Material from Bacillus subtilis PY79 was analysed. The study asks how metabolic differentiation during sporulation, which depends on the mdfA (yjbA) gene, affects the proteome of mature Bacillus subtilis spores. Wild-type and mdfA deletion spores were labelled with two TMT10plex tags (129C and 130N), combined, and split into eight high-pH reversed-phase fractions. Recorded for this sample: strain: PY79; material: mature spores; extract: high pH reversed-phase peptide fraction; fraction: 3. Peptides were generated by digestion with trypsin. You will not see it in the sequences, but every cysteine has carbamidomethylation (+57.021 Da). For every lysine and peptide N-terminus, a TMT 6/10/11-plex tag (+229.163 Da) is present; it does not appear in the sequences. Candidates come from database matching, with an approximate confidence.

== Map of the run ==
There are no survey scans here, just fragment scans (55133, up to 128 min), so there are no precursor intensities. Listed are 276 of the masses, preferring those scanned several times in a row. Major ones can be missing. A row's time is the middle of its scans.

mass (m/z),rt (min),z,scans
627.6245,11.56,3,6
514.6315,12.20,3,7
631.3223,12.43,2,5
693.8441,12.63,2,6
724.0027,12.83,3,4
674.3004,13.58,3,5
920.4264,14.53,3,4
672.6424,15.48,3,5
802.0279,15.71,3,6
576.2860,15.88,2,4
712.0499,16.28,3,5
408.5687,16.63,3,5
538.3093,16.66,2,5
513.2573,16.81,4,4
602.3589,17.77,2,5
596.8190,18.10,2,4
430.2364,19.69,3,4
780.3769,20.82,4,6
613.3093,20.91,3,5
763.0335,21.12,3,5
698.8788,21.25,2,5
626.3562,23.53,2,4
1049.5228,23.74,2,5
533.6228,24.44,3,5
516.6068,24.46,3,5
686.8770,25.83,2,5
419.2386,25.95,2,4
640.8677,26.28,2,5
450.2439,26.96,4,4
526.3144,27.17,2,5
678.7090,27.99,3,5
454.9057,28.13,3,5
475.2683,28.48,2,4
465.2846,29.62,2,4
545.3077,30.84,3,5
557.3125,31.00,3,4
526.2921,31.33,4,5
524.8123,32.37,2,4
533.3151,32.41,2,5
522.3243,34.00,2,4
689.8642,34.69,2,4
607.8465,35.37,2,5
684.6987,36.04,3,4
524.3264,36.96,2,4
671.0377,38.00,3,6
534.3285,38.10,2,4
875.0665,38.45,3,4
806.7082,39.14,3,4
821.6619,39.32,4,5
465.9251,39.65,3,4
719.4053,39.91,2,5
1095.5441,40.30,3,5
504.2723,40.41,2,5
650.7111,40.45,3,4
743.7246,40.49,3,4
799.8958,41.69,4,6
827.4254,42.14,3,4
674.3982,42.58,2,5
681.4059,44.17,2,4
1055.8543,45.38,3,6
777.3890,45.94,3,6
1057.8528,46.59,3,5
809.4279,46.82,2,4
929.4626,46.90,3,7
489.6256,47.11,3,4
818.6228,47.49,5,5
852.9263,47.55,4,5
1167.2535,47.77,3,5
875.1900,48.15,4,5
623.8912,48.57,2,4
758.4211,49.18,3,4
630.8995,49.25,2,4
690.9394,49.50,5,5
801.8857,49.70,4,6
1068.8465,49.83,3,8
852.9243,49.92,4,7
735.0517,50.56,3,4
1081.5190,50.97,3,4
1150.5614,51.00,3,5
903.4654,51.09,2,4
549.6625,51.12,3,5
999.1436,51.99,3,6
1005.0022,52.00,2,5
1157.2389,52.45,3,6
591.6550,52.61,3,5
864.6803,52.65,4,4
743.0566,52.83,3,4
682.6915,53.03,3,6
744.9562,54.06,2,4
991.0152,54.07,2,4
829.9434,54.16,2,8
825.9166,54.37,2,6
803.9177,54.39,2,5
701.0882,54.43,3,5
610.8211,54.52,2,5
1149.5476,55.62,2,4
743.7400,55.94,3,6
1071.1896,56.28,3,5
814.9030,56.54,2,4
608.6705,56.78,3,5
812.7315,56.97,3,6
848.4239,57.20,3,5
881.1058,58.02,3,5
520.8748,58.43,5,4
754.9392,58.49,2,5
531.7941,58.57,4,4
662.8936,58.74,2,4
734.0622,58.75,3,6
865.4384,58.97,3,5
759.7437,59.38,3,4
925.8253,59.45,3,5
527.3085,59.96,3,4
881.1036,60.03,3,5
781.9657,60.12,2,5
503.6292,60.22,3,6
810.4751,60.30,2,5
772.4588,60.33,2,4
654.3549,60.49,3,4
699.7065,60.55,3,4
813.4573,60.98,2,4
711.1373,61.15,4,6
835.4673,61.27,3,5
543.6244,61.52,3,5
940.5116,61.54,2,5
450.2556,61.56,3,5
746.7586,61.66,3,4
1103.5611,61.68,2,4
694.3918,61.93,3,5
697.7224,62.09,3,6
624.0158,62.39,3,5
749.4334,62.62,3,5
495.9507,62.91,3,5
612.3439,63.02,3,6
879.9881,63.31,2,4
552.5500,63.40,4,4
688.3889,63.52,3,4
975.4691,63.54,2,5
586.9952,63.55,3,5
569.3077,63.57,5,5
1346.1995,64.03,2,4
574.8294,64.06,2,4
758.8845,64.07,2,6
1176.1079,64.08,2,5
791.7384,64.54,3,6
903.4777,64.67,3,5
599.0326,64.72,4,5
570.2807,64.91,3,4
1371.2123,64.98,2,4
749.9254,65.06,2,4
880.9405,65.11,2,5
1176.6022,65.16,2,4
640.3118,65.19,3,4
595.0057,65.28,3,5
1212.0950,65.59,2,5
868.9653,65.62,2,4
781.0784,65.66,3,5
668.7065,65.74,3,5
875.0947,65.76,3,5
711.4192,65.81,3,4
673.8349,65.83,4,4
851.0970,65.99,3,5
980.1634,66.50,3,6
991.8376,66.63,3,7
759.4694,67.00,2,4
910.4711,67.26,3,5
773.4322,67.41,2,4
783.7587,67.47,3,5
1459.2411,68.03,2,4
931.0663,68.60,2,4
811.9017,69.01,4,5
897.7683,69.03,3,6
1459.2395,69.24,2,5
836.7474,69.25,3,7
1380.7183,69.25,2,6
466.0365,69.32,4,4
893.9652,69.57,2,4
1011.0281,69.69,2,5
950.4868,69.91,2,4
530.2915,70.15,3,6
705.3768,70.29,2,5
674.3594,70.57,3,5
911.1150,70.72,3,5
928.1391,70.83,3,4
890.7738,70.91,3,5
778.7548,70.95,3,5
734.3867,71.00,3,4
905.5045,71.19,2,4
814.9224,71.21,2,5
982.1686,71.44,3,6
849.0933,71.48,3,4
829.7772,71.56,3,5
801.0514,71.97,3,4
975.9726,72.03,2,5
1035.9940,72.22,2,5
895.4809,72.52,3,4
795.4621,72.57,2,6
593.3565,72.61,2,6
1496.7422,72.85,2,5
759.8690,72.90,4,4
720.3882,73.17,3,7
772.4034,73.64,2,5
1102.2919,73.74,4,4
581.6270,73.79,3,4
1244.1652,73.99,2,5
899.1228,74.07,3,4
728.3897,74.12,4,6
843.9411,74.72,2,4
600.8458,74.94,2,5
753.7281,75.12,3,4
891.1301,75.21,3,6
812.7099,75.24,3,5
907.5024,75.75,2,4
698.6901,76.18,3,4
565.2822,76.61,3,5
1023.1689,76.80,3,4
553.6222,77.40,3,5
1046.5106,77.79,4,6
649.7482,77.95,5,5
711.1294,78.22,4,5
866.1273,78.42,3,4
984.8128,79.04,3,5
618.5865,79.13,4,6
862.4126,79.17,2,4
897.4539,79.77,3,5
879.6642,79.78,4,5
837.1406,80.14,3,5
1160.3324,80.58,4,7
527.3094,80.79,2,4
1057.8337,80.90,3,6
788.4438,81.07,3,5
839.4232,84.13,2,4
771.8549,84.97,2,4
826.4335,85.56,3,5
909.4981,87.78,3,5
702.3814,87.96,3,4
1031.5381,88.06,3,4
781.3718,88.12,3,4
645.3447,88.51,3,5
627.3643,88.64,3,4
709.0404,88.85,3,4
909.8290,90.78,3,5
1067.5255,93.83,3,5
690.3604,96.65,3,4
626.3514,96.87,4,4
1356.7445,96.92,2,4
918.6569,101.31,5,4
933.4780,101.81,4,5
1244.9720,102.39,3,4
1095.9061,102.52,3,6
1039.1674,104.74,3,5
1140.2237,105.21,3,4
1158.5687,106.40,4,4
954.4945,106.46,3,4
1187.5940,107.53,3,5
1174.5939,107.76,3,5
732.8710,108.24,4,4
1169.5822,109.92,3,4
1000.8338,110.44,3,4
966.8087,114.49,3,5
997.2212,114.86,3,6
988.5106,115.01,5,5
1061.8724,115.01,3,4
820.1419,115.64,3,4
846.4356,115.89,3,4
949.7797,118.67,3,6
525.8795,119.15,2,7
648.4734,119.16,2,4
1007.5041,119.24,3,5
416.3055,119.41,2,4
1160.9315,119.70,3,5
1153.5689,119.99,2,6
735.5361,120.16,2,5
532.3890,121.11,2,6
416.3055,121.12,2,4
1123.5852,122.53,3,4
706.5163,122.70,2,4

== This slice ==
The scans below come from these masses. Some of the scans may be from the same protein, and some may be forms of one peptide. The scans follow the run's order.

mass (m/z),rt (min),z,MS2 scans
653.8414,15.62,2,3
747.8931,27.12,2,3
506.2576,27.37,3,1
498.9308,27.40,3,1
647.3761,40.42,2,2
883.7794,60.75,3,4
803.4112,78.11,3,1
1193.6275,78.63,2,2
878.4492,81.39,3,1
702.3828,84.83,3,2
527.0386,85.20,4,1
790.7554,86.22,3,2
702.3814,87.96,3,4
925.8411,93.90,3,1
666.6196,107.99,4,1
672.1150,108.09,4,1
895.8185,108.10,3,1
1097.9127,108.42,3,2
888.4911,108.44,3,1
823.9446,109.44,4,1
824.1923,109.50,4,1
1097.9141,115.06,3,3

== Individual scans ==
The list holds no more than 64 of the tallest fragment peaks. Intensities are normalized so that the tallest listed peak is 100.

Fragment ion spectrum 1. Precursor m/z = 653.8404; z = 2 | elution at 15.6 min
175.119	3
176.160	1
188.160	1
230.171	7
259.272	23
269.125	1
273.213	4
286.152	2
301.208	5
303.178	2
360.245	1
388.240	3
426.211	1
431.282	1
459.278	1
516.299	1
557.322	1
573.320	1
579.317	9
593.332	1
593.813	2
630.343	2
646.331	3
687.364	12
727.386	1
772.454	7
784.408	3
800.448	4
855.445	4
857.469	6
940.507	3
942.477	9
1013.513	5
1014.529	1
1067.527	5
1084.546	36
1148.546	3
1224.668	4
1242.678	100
Assigned peaks:
175.119	y1
230.171	cleaved tag
273.213	a1
286.152	y2-NH3
301.208	b1
303.178	y2
360.245	a2
388.240	b2
431.282	a3
459.278	b3
516.299	b4
573.320	b5
630.343	b6
687.364	b7
727.386	y8-CH4SO
772.454	a8
784.408	y9-CH4SO
800.448	b8
855.445	y10-CH4SO
857.469	b9
940.507	b10-CH4SO
942.477	y11-CH4SO
Best hit: ASAGGGGIGM(ox)QR
How sure: 99%
Other candidates: none in contention
From: Biotin carboxylase 2 (accC2, O34544)

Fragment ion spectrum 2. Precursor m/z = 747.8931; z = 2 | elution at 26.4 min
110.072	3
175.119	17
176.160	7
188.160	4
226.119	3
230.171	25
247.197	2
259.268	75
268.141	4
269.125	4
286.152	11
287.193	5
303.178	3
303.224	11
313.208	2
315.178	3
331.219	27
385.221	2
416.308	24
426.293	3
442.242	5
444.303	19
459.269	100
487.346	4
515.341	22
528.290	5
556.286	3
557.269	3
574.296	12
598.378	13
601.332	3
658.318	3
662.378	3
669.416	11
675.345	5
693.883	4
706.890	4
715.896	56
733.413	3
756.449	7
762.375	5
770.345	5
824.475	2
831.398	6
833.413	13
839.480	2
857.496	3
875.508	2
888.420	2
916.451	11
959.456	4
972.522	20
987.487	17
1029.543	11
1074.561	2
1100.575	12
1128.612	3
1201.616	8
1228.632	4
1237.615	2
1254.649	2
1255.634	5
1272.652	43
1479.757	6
Assigned peaks:
175.119	y1
230.171	cleaved tag
286.152	y2-NH3
303.178	y2
303.224	a1
331.219	b1
385.221	y3-NH3
416.308	a2
426.293	b2-H2O
442.242	y4-NH3
444.303	b2
459.269	y4
487.346	a3
515.341	b3
556.286	y5-H2O
557.269	y5-NH3
574.296	y5
598.378	b4-CH4SO
658.318	y6-NH3
662.378	b4
669.416	b5-CH4SO
675.345	y6
715.896	parent-CH4SO++
733.413	b5
756.449	b6-CH4SO
762.375	y7
833.413	y8
857.496	b7-CH4SO
916.451	y9-CH4SO
972.522	b8-CH4SO
987.487	y10-CH4SO
1029.543	b9-CH4SO
1100.575	y11-CH4SO
1128.612	b10-CH4SO
Best hit: TIAM(ox)ASTDGVQR
How sure: 99%
Other candidates: none in contention
From: ATP synthase subunit beta (atpD, P37809)

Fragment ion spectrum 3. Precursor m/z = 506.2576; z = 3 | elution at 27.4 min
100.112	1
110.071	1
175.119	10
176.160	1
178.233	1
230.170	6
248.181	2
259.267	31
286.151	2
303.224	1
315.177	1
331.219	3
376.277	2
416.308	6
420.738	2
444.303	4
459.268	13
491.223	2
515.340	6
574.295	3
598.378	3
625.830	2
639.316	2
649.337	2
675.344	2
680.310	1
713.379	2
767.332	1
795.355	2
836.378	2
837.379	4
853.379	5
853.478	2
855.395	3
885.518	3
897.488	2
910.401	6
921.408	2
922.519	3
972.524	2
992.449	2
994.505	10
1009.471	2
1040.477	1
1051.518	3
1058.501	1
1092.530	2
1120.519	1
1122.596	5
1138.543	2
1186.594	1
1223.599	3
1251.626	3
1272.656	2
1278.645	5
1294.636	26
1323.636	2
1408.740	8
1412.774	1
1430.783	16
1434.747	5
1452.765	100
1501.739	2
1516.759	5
Assigned peaks: nothing assigned
Best hit: no peptide assigned

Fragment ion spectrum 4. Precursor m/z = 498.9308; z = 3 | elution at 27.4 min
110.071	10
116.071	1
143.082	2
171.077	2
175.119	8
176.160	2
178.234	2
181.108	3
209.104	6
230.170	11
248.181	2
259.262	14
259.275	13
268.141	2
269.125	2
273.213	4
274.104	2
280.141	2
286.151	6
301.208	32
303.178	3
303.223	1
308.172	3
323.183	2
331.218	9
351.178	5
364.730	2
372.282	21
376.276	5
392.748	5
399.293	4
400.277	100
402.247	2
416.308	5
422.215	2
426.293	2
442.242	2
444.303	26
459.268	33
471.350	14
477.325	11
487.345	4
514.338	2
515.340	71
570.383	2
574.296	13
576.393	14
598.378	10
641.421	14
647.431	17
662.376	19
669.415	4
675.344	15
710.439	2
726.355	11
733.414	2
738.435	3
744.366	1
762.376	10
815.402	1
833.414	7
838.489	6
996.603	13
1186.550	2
Same neutral mass as scan 2, in a different charge state. Shared peaks include scan 2's b5, y1, y2, y4, y5, y6, y7 and y8.
Assigned peaks:
175.119	y1
230.170	cleaved tag
274.104	int TDG
286.151	y2-NH3
303.178	y2
303.223	a1
331.218	b1
402.247	y3
416.308	a2
426.293	b2-H2O
442.242	y4-NH3
444.303	b2
459.268	y4
487.345	a3
515.340	b3
574.296	y5
598.378	b4-CH4SO
662.376	b4
669.415	b5-CH4SO
675.344	y6
733.414	b5
744.366	y7-H2O
762.376	y7
815.402	y8-H2O
833.414	y8
Best hit: TIAM(ox)ASTDGVQR
How sure: 99%
Other candidates: none in contention
From: ATP synthase subunit beta (atpD, P37809)

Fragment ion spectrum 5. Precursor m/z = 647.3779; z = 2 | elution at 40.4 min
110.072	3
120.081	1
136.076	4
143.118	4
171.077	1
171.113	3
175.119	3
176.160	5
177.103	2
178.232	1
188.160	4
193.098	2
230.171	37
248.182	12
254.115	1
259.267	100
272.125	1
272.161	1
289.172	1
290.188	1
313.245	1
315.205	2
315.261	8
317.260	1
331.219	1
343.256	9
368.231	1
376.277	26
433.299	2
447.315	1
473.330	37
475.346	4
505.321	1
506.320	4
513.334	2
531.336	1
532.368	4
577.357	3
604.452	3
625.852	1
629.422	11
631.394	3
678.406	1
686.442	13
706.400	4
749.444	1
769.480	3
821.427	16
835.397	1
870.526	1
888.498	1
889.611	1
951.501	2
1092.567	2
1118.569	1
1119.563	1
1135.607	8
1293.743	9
Assigned peaks:
136.076	Imm-Y
230.171	cleaved tag
315.261	a1
343.256	b1
376.277	y1
473.330	y2
506.320	b2
577.357	b3
678.406	a4
706.400	b4
821.427	b5
951.501	y6
1293.743	parent
Best hit: IYAEDPK
How sure: 99%
Other candidates: none in contention
From: Biotin carboxylase 2 (accC2, O34544)

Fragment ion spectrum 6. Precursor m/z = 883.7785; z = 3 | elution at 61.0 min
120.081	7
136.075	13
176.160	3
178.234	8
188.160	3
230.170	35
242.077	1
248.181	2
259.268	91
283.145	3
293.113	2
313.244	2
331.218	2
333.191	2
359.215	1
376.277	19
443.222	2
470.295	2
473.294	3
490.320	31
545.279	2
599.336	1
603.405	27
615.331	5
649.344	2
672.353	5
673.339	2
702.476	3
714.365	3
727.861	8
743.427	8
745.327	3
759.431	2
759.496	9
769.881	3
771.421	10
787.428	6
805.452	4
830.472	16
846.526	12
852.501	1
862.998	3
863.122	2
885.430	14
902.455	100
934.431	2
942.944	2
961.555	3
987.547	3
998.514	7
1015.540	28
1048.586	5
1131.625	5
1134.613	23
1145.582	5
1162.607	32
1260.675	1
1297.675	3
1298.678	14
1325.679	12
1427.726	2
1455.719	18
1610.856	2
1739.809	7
Assigned peaks:
120.081	Imm-F
136.075	Imm-Y
230.170	cleaved tag
293.113	int YE
331.218	b1
376.277	y1
443.222	b6-NH3++
470.295	b2-NH3
473.294	y2-NH3
490.320	y2
599.336	b3-NH3
603.405	y3
702.476	y4
727.861	b10++
759.431	a5
759.496	y5
787.428	b5
846.526	y6
885.430	b6-NH3
902.455	b6
961.555	y7
987.547	a7
998.514	b7-NH3
1015.540	b7
1048.586	y8
1131.625	y9-CH4SO
1134.613	a8
1145.582	b8-NH3
1162.607	b8
1260.675	y10-CH4SO
1297.675	a9
1325.679	b9
1739.809	b13-CH4SO
Best hit: TREGNDLFYEM(ox)SDSGVINK
How sure: 99%
Other candidates: none in contention
From: ATP synthase subunit beta (atpD, P37809)

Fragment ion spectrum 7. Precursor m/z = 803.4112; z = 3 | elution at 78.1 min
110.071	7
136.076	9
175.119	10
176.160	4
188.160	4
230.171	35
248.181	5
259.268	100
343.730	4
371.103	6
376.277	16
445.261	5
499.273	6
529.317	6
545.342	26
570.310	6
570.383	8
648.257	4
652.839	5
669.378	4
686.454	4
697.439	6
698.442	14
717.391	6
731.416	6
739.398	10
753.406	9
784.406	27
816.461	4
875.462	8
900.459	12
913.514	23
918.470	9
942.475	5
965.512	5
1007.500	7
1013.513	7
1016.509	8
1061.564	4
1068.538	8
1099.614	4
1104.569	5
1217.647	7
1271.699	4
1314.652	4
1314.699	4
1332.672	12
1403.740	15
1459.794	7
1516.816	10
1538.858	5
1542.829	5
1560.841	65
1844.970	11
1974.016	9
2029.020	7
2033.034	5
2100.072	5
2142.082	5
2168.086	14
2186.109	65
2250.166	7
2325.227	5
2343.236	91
Assigned peaks: nothing assigned
Best hit: no peptide assigned

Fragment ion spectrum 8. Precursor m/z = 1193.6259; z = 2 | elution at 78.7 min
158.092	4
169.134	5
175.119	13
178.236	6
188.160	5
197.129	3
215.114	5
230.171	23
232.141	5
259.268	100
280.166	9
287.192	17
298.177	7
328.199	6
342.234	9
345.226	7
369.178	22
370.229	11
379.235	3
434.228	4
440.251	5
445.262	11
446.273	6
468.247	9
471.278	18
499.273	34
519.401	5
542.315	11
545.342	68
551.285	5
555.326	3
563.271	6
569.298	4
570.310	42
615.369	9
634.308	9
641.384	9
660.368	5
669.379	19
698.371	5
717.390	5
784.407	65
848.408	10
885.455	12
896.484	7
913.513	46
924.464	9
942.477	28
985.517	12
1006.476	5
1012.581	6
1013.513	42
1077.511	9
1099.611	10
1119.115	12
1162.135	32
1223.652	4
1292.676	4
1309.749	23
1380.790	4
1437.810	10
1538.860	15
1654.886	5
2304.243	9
Assigned peaks:
158.092	y1-NH3
175.119	y1
215.114	y2-NH3
230.171	cleaved tag
232.141	y2
280.166	int PIS-H2O
287.192	b1
298.177	int PIS
328.199	y3-NH3
345.226	y3
369.178	int PVGD
370.229	b2-CH4SO
434.228	b2
446.273	y4
468.247	int PVGDV
499.273	b3-CH4SO
545.342	y5
563.271	b3
569.298	int PVGDVT
570.310	b4-CH4SO
634.308	b4
660.368	y6
669.379	b5-CH4SO
717.390	y7
784.407	b6-CH4SO
848.408	b6
885.455	b7-CH4SO
896.484	y9-NH3
913.513	y9
942.477	b8-CH4SO
1006.476	b8
1012.581	y10
1013.513	b9-CH4SO
1077.511	b9
1099.611	y11
1223.652	b11-CH4SO
1309.749	y13
1380.790	y14
1437.810	y15
1538.860	y16
Best hit: GM(ox)EAVDTGAPISVPVGDVTLGR
How sure: 99%
Other candidates: none in contention
From: ATP synthase subunit beta (atpD, P37809)

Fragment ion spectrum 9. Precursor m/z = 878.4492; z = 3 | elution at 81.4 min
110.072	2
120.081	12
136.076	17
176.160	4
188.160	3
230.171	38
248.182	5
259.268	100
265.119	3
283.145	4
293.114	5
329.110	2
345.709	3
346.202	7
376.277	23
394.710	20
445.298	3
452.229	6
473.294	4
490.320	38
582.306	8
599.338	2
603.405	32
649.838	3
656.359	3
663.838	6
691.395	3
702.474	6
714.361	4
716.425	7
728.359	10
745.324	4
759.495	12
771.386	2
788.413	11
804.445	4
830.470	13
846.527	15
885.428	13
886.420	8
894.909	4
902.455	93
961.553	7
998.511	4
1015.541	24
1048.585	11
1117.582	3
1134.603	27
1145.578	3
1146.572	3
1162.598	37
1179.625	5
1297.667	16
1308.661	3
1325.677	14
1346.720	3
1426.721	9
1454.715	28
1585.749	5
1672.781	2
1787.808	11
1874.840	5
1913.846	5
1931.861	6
Against scan 6, the neutral mass is about 15.99 Da lighter. Shared peaks include that scan's y1, y2, y3, y4, y5, y6, y7 and y8.
Assigned peaks:
120.081	Imm-F
136.076	Imm-Y
230.171	cleaved tag
265.119	int YE-CO
293.114	int YE
376.277	y1
473.294	y2-NH3
490.320	y2
599.338	b3-NH3
603.405	y3
656.359	b4-NH3
702.474	y4
759.495	y5
846.527	y6
885.428	b6-NH3
902.455	b6
961.553	y7
998.511	b7-NH3
1015.541	b7
1048.585	y8
1145.578	b8-NH3
1146.572	b8-NH3 isotope
1162.598	b8
1179.625	y9
1308.661	y10
1325.677	b9
1426.721	a10
1454.715	b10
1585.749	b11
1672.781	b12
1787.808	b13
1874.840	b14
1913.846	b15-H2O
1931.861	b15
Best hit: TREGNDLFYEMSDSGVINK
How sure: 55%
Other candidates: TREGDNLFYEMSDSGVINK (45%)
These differ by one swap of neighbours.
From: ATP synthase subunit beta (atpD, P37809), if the peptide is right

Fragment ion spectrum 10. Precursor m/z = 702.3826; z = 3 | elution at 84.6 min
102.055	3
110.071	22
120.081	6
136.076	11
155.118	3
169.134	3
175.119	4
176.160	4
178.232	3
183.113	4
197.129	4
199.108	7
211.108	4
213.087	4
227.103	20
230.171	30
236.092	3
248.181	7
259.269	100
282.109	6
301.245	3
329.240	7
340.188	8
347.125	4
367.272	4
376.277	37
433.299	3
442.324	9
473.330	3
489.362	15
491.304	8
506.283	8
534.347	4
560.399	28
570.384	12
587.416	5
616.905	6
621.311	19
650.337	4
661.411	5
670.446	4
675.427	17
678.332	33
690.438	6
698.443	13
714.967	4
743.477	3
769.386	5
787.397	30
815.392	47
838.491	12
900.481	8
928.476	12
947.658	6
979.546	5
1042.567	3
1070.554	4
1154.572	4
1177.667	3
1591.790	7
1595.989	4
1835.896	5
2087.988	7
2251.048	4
Assigned peaks:
102.055	Imm-E
110.071	Imm-H
120.081	Imm-F
136.076	Imm-Y
199.108	int PE-CO
227.103	int PE
230.171	cleaved tag
340.188	int LPE
376.277	y1
489.362	y2
506.283	b2
560.399	y3
621.311	b3
650.337	a4
675.427	y4
678.332	b4
787.397	a5
815.392	b5
838.491	y5
900.481	a6
928.476	b6
1154.572	b8
1177.667	y8
Best hit: FEDGHLPEIYN(deam)AIK
How sure: 99%
Other candidates: none in contention
From: ATP synthase subunit beta (atpD, P37809)

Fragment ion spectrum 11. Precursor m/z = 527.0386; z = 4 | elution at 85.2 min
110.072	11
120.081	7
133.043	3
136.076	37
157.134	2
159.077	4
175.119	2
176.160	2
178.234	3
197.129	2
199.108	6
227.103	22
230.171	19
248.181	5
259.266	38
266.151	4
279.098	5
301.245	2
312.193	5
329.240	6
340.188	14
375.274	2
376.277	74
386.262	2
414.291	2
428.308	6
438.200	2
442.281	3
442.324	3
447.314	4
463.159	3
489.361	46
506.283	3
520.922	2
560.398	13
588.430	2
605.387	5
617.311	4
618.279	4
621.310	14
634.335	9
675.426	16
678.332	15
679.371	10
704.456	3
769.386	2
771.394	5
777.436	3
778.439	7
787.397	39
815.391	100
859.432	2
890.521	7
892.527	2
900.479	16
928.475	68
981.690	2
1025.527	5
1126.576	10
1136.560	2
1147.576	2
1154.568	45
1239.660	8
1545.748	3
Same neutral mass as scan 10, at another charge. The peaks in common include scan 10's b4, b5, b6, b8, y1, y2, y3 and y4.
Assigned peaks:
110.072	Imm-H
120.081	Imm-F
136.076	Imm-Y
199.108	int PE-CO
227.103	int PE
230.171	cleaved tag
279.098	int YN(deam)
340.188	int LPE
376.277	y1
489.361	y2
506.283	b2
560.398	y3
618.279	int PEIYN(deam)
621.310	b3
634.335	b9++
675.426	y4
678.332	b4
787.397	a5
815.391	b5
900.479	a6
928.475	b6
1025.527	b7
1126.576	a8
1136.560	b8-H2O
1154.568	b8
1545.748	b11
Best hit: FEDGHLPEIYN(deam)AIK
How sure: 99%
Other candidates: none in contention
From: ATP synthase subunit beta (atpD, P37809)

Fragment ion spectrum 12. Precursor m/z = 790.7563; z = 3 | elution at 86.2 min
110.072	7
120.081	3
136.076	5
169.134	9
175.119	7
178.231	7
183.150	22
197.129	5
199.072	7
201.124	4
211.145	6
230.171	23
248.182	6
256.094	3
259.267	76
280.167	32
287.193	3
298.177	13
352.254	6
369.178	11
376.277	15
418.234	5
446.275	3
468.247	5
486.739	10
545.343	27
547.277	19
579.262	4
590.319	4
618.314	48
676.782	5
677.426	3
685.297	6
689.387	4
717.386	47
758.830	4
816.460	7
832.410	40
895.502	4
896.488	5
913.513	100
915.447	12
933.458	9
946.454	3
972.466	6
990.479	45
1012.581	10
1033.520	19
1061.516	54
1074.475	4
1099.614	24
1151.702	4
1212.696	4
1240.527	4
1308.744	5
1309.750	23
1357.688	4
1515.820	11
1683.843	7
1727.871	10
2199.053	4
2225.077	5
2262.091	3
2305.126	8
Compared with scan 8, this peptide measures about 15.99 Da lighter. Recurring here: scan 8's b1, y1, y4, y5, y9, y10, y11 and y13. Shifted by that mass: scan 8's b2 to 418.234, b3 to 547.277, b4 to 618.314, b6 to 832.410, b8 to 990.479.
Assigned peaks:
169.134	int VP-CO
175.119	y1
183.150	int PI-CO
197.129	int VP
201.124	int IS
211.145	int PI
230.171	cleaved tag
280.167	int PIS-H2O
287.193	b1
298.177	int PIS
369.178	int PVGD
418.234	b2
446.275	y4
468.247	int PVGDV
545.343	y5
547.277	b3
590.319	a4
618.314	b4
689.387	a5
717.386	b5
816.460	y8
832.410	b6
895.502	y9-H2O
896.488	y9-NH3
913.513	y9
915.447	b7-H2O
933.458	b7
972.466	b8-H2O
990.479	b8
1012.581	y10
1033.520	a9
1061.516	b9
1099.614	y11
1212.696	y12
1309.750	y13
Best hit: GMEAVDTGAPISVPVGDVTLGR
How sure: 99%
Other candidates: none in contention
From: ATP synthase subunit beta (atpD, P37809)

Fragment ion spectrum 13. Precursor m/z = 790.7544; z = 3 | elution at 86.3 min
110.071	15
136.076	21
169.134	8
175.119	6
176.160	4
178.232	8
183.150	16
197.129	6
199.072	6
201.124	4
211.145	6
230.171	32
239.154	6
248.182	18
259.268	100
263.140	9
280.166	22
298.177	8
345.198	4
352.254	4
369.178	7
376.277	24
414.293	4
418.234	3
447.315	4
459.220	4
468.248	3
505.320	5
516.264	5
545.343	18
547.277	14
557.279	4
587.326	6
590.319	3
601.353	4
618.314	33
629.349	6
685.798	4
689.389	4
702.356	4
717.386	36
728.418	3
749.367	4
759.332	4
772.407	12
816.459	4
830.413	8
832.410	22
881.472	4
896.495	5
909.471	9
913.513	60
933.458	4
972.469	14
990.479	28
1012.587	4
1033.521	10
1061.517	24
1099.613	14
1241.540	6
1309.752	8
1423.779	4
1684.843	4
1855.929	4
Same precursor as scan 12 and at about the same time. The peaks in common include that scan's b9, y1, y5, y8, y9, y10, y11 and y13.
Assigned peaks:
169.134	int VP-CO
175.119	y1
183.150	int PI-CO
197.129	int VP
201.124	int IS
211.145	int PI
230.171	cleaved tag
280.166	int PIS-H2O
298.177	int PIS
369.178	int PVGD
418.234	b2
468.248	int PVGDV
545.343	y5
547.277	b3
590.319	a4
618.314	b4
689.389	a5
717.386	b5
816.459	y8
832.410	b6
896.495	y9-NH3
913.513	y9
933.458	b7
972.469	b8-H2O
990.479	b8
1012.587	y10
1033.521	a9
1061.517	b9
1099.613	y11
1309.752	y13
Best hit: GMEAVDTGAPISVPVGDVTLGR
How sure: 99%
Other candidates: none in contention
From: ATP synthase subunit beta (atpD, P37809)

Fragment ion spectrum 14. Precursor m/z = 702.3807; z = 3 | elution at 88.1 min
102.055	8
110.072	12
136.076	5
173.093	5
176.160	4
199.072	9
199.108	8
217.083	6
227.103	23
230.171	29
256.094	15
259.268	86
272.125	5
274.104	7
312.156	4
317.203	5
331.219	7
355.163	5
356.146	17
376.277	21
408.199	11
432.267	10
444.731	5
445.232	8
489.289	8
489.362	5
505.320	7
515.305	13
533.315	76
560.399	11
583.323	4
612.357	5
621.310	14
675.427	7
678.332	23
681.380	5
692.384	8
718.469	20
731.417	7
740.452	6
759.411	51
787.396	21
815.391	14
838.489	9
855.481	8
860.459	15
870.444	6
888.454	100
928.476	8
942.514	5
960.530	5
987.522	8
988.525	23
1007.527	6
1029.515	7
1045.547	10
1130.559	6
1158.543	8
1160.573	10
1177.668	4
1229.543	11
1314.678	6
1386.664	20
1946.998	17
The same neutral mass as scan 11, at another charge, but 3 min later. Recurring here: scan 11's b3, b4, b5, b6, y1, y2, y3 and y4.
Assigned peaks:
102.055	Imm-E
110.072	Imm-H
136.076	Imm-Y
230.171	cleaved tag
376.277	y1
408.199	b5++
489.362	y2
560.399	y3
621.310	b3
675.427	y4
678.332	b4
787.396	a5
815.391	b5
838.489	y5
928.476	b6
1007.527	b7-H2O
1177.668	y8
Best hit: FEDGHLPEIYN(deam)AIK
How sure: 99%
Other candidates: none in contention
From: ATP synthase subunit beta (atpD, P37809)

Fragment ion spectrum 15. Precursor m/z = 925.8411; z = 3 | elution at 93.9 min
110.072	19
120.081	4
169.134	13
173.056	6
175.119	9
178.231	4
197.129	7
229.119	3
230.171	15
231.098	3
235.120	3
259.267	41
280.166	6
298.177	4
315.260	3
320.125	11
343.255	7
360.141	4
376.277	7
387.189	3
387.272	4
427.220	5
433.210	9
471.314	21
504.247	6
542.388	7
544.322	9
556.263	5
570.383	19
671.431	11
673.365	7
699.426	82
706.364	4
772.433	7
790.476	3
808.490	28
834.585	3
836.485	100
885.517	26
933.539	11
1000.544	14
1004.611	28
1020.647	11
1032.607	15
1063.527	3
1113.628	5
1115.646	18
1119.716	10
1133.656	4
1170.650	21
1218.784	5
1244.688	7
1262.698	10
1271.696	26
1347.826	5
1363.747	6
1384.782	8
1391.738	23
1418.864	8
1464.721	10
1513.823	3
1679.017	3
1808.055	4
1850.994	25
Assigned peaks:
110.072	Imm-H
169.134	int PV-CO
175.119	y1
197.129	int PV
229.119	int VE
230.171	cleaved tag
231.098	int TE
235.120	int HP
280.166	int PVT-H2O
298.177	int PVT
315.260	a1
343.255	b1
360.141	int TEE
387.189	int TGLD
427.220	int PVTE
471.314	b2
542.388	a3
544.322	y4
556.263	int PVTEE
570.383	b3
671.431	a4
673.365	y5
699.426	b4
772.433	y6
808.490	a5
836.485	b5
885.517	y7
933.539	b6
1000.544	y8
1004.611	a7
1032.607	b7
1113.628	y9
1115.646	b8-H2O
1133.656	b8
1170.650	y10
1244.688	b9-H2O
1262.698	b9
1271.696	y11
1363.747	a10
1384.782	y12
1391.738	b10
1513.823	y13
Best hit: LQVEHPVTEEITGLDLVEQQLR
How sure: 99%
Other candidates: none in contention
From: Biotin carboxylase 2 (accC2, O34544)

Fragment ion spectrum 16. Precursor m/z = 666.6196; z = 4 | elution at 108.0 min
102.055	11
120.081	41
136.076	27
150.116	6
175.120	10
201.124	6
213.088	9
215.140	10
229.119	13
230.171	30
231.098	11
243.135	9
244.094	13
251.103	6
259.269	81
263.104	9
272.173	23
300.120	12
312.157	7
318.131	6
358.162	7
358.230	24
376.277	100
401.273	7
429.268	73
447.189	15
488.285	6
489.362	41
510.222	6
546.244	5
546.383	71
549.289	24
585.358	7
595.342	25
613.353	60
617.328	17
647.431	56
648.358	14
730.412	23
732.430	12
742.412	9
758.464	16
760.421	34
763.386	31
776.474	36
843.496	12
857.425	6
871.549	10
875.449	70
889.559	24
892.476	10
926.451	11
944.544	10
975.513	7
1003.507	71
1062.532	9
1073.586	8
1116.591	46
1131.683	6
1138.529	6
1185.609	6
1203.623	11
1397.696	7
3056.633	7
Assigned peaks:
102.055	Imm-E
120.081	Imm-F
201.124	int LS
213.088	int TE-H2O
215.140	int EI-CO
229.119	int EV
230.171	cleaved tag
231.098	int TE
243.135	int EI
244.094	int DQ
263.104	int FD
300.120	int STE-H2O
318.131	int STE
358.162	int EVE
358.230	b1
376.277	y1
401.273	a2
429.268	b2
447.189	int PSFD
489.362	y2
546.383	y3
585.358	a4
595.342	b4-H2O
613.353	b4
647.431	y4
732.430	a5
742.412	b5-H2O
758.464	y5-H2O
760.421	b5
776.474	y5
871.549	y6-H2O
875.449	b6
889.559	y6
975.513	a7
1003.507	b7
1116.591	b8
1131.683	y8
1185.609	b9-H2O
1203.623	b9
Best hit: QAPSFDQLSTEVEILETGIK
How sure: 99%
Other candidates: none in contention
From: ATP synthase subunit beta (atpD, P37809)

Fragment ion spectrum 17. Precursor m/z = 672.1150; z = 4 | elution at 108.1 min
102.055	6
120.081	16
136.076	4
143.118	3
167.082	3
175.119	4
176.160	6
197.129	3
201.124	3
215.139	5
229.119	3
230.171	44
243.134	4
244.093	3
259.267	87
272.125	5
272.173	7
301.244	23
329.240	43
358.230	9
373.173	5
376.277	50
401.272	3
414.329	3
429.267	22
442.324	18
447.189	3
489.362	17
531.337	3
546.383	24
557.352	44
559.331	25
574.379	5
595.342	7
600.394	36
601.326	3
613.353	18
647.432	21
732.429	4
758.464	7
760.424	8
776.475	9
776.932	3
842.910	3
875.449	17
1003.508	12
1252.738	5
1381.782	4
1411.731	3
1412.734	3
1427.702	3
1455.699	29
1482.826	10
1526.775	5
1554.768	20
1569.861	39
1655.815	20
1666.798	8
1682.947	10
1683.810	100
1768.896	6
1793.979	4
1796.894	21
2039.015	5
Relative to scan 16, this peptide measures about 21.98 Da heavier. Shared peaks include scan 16's b5, b6, b7, y1, y2, y3, y4 and y5.
Assigned peaks:
102.055	Imm-E
120.081	Imm-F
201.124	int LS
215.139	int EI-CO
229.119	int VE
230.171	cleaved tag
243.134	int EI
244.093	int DQ
358.230	b1
376.277	y1
401.272	a2
429.267	b2
447.189	int PSFD
489.362	y2
546.383	y3
595.342	b4-H2O
613.353	b4
647.432	y4
732.429	a5
758.464	y5-H2O
760.424	b5
776.475	y5
875.449	b6
1003.508	b7
1381.782	y10
1427.702	a11
1455.699	b11
1482.826	y11
1526.775	a12
1554.768	b12
1569.861	y12
1655.815	a13
1666.798	b13-NH3
1682.947	y13
1683.810	b13
1768.896	a14
1793.979	y14-NH3
1796.894	b14
2039.015	b16
Best hit: QAPSFDQLSTEVEILETGIK plus a sodium ion in place of a proton (+21.982 Da), site not determined
How sure: 90%
Other candidates: none in contention
From: ATP synthase subunit beta (atpD, P37809)

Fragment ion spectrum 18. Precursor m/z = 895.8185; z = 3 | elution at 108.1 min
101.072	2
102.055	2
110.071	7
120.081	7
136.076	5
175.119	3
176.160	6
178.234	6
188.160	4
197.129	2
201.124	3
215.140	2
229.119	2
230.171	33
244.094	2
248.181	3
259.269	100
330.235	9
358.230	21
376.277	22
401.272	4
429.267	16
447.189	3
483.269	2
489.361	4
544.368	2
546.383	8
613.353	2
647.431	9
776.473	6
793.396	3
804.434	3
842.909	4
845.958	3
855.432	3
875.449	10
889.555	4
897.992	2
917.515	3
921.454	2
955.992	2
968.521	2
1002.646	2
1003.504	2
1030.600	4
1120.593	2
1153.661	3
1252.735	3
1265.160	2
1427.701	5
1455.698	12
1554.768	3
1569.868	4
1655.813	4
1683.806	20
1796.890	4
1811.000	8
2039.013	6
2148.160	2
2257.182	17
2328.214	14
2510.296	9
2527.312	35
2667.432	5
The same neutral mass as scan 17, at another charge and at about the same time. A modification may sit on another residue here, which would move the fragments between the two sites. Shared peaks include that scan's b14, b16, y1, y2, y3, y4, y5 and y12.
Assigned peaks:
101.072	Imm-Q
102.055	Imm-E
120.081	Imm-F
201.124	int LS
229.119	int EV
230.171	cleaved tag
244.094	int DQ
330.235	a1
358.230	b1
376.277	y1
401.272	a2
429.267	b2
447.189	int PSFD
489.361	y2
546.383	y3
613.353	b4
647.431	y4
776.473	y5
875.449	b6
889.555	y6
1002.646	y7
1003.504	b7
1153.661	y8
1252.735	y9
1569.868	y12
1655.813	a13
1683.806	b13
1796.890	b14
1811.000	y14
2039.013	b16
2257.182	y18
2328.214	y19
Best hit: QAPSFDQLSTEVEILETGIK, carrying a sodium ion in place of a proton (+21.982 Da) at an undetermined site
How sure: 90%
Other candidates: none in contention
From: ATP synthase subunit beta (atpD, P37809)

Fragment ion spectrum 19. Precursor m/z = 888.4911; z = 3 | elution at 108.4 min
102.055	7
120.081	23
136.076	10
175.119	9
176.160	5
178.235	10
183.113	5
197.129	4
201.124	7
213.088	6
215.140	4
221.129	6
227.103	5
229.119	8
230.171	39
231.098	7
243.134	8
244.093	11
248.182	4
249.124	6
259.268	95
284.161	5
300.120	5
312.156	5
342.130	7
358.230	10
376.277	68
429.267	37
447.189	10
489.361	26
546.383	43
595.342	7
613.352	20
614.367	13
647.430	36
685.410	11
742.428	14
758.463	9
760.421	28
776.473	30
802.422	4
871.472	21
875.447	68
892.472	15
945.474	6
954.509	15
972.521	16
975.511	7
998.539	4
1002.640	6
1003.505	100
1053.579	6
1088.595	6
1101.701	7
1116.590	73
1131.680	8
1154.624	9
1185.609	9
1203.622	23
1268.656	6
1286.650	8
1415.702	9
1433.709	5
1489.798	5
The same neutral mass as scan 16, in a different charge state and at about the same time. Shared peaks include that scan's b8, b9, y1, y2, y3, y4, y5 and y8.
Assigned peaks:
102.055	Imm-E
120.081	Imm-F
183.113	int LS-H2O
201.124	int LS
213.088	int TE-H2O
215.140	int EI-CO
229.119	int EV
230.171	cleaved tag
231.098	int TE
243.134	int EI
244.093	int DQ
358.230	b1
376.277	y1
429.267	b2
447.189	int PSFD
489.361	y2
546.383	y3
595.342	b4-H2O
613.352	b4
647.430	y4
758.463	y5-H2O
760.421	b5
776.473	y5
875.447	b6
975.511	a7
1002.640	y7
1003.505	b7
1088.595	a8
1116.590	b8
1131.680	y8
1185.609	b9-H2O
1203.622	b9
1286.650	b10-H2O
1415.702	b11-H2O
1433.709	b11
Best hit: QAPSFDQLSTEVEILETGIK
How sure: 99%
Other candidates: none in contention
From: ATP synthase subunit beta (atpD, P37809)

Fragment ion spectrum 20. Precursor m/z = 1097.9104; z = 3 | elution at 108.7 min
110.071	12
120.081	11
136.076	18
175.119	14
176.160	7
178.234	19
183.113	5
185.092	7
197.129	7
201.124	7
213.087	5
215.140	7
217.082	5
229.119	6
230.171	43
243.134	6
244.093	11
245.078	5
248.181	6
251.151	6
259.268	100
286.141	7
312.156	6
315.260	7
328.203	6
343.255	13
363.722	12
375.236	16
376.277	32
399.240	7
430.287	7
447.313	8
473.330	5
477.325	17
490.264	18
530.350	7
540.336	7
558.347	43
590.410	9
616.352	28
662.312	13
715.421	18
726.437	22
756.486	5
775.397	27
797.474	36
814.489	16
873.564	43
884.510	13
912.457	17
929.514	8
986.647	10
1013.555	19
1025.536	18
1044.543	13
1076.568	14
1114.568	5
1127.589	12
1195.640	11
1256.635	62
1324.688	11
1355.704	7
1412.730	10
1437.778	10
Assigned peaks:
110.071	Imm-H
175.119	y1
183.113	int TV-H2O
197.129	int LT-H2O
201.124	int TV
215.140	int LT
217.082	int SE
229.119	int EV
230.171	cleaved tag
243.134	int LE
244.093	int EN
251.151	int LH
286.141	int EVG
315.260	a1
343.255	b1
375.236	y3
430.287	b2
490.264	y4
530.350	a3
540.336	b3-H2O
558.347	b3
662.312	y6
726.437	b5
775.397	y7
797.474	b6
884.510	b7
912.457	y8
1013.555	b8
1025.536	y9
1127.589	b9
1195.640	y11
1256.635	b10
1324.688	y12
1355.704	b11
1412.730	b12
1437.778	y13
Best hit: ISQPAASENEVGIDLTLEVALHLGDDTVR
How sure: 99%
Other candidates: none in contention
From: ATP synthase subunit beta (atpD, P37809)

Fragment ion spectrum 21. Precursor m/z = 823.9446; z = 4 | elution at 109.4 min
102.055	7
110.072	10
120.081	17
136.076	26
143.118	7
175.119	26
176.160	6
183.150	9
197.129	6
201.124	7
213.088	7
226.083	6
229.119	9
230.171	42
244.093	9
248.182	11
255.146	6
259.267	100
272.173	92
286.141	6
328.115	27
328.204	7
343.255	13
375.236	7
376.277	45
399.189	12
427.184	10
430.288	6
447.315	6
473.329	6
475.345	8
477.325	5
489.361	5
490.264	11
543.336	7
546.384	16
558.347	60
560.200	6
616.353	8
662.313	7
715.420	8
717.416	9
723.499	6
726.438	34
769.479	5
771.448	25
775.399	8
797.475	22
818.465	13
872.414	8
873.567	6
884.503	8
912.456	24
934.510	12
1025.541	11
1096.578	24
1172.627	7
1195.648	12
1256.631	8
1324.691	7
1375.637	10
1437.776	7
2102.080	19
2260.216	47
Assigned peaks:
102.055	Imm-E
110.072	Imm-H
175.119	y1
230.171	cleaved tag
286.141	int EVG
343.255	b1
375.236	y3
430.288	b2
490.264	y4
558.347	b3
662.313	y6
726.438	b5
769.479	a6
775.399	y7
797.475	b6
884.503	b7
912.456	y8
1025.541	y9
1096.578	y10
1195.648	y11
1256.631	b10
1324.691	y12
1437.776	y13
Best hit: ISQPAASENEVGIDLTLEVALHLGDDTVR selected as M+1
How sure: 90%
Other candidates: none in contention
From: ATP synthase subunit beta (atpD, P37809)

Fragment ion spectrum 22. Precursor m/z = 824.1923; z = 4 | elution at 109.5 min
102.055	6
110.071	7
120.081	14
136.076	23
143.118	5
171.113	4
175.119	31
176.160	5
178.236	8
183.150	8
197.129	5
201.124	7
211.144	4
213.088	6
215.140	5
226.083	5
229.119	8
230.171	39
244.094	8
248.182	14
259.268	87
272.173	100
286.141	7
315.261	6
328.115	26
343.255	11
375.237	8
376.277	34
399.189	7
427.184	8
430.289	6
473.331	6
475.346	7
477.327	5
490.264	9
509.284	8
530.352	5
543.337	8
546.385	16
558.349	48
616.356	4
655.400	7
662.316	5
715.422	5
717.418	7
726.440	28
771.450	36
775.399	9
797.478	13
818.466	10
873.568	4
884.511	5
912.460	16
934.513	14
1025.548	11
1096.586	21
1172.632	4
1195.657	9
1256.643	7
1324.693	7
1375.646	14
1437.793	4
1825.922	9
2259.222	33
Assigned peaks:
102.055	Imm-E
110.071	Imm-H
175.119	y1
230.171	cleaved tag
286.141	int EVG
315.261	a1
343.255	b1
375.237	y3
430.289	b2
490.264	y4
530.352	a3
558.349	b3
655.400	b4
662.316	y6
726.440	b5
775.399	y7
797.478	b6
884.511	b7
912.460	y8
1025.548	y9
1096.586	y10
1195.657	y11
1256.643	b10
1324.693	y12
1437.793	y13
Best hit: ISQPAASENEVGIDLTLEVALHLGDDTVR selected as M+2
How sure: 99%
Other candidates: none in contention
From: ATP synthase subunit beta (atpD, P37809)

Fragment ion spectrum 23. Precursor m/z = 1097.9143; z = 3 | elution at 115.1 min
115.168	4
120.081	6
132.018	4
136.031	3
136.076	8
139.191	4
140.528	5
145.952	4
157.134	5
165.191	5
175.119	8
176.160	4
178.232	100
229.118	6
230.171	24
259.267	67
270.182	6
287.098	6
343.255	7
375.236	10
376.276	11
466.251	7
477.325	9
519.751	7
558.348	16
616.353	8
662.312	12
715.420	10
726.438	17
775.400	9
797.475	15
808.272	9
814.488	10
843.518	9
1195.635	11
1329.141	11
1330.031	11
The same precursor as scan 20, but 6 min later. Shared peaks include that scan's b1, b3, b5, b6, y1, y3, y6 and y7.
Assigned peaks:
175.119	y1
230.171	cleaved tag
270.182	int VGI
343.255	b1
375.236	y3
558.348	b3
662.312	y6
726.438	b5
775.400	y7
797.475	b6
Best hit: ISQPAASENEVGIDLTLEVALHLGDDTVR
How sure: 90%
Other candidates: none in contention
From: ATP synthase subunit beta (atpD, P37809)

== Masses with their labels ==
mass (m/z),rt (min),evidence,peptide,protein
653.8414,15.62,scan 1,ASAGGGGIGM(ox)QR,accC2
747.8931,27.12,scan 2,TIAM(ox)ASTDGVQR,atpD
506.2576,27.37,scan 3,unlabelled,-
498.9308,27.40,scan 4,TIAM(ox)ASTDGVQR,atpD
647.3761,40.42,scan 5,IYAEDPK,accC2
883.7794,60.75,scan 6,TREGNDLFYEM(ox)SDSGVINK,atpD
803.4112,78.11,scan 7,unlabelled,-
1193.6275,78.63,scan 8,GM(ox)EAVDTGAPISVPVGDVTLGR,atpD
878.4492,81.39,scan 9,TREGNDLFYEMSDSGVINK (uncertain),"atpD, if the peptide is right"
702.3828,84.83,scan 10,FEDGHLPEIYN(deam)AIK,atpD
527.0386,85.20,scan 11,FEDGHLPEIYN(deam)AIK,atpD
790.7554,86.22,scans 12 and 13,GMEAVDTGAPISVPVGDVTLGR,atpD
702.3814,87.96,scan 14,FEDGHLPEIYN(deam)AIK,atpD
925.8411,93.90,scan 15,LQVEHPVTEEITGLDLVEQQLR,accC2
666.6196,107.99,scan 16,QAPSFDQLSTEVEILETGIK,atpD
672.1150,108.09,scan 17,"QAPSFDQLSTEVEILETGIK, carrying a sodium ion in place of a proton (+21.982 Da) at an undetermined site",atpD
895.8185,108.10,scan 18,QAPSFDQLSTEVEILETGIK + a sodium ion in place of a proton (+21.982 Da) (site open),atpD
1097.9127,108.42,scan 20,ISQPAASENEVGIDLTLEVALHLGDDTVR,atpD
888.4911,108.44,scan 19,QAPSFDQLSTEVEILETGIK,atpD
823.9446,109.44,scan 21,ISQPAASENEVGIDLTLEVALHLGDDTVR selected as M+1,atpD
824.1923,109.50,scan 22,ISQPAASENEVGIDLTLEVALHLGDDTVR selected as M+2,atpD
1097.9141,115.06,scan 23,ISQPAASENEVGIDLTLEVALHLGDDTVR,atpD

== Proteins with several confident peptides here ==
- Scans 1, 5 and 15: 3 peptides of Biotin carboxylase 2 (accC2, O34544). These scans cover residues 159-170, 293-314 and 339-345 of its 444 residues.
- Scans 2, 4, 6, 8, 10, 11, 12, 13, 14, 16, 17, 18, 19, 20, 21, 22 and 23: 6 peptides of ATP synthase subunit beta (atpD, P37809). These scans cover residues 18-94, 121-140 and 192-210 of its 473 residues. Scan 9 may belong here too.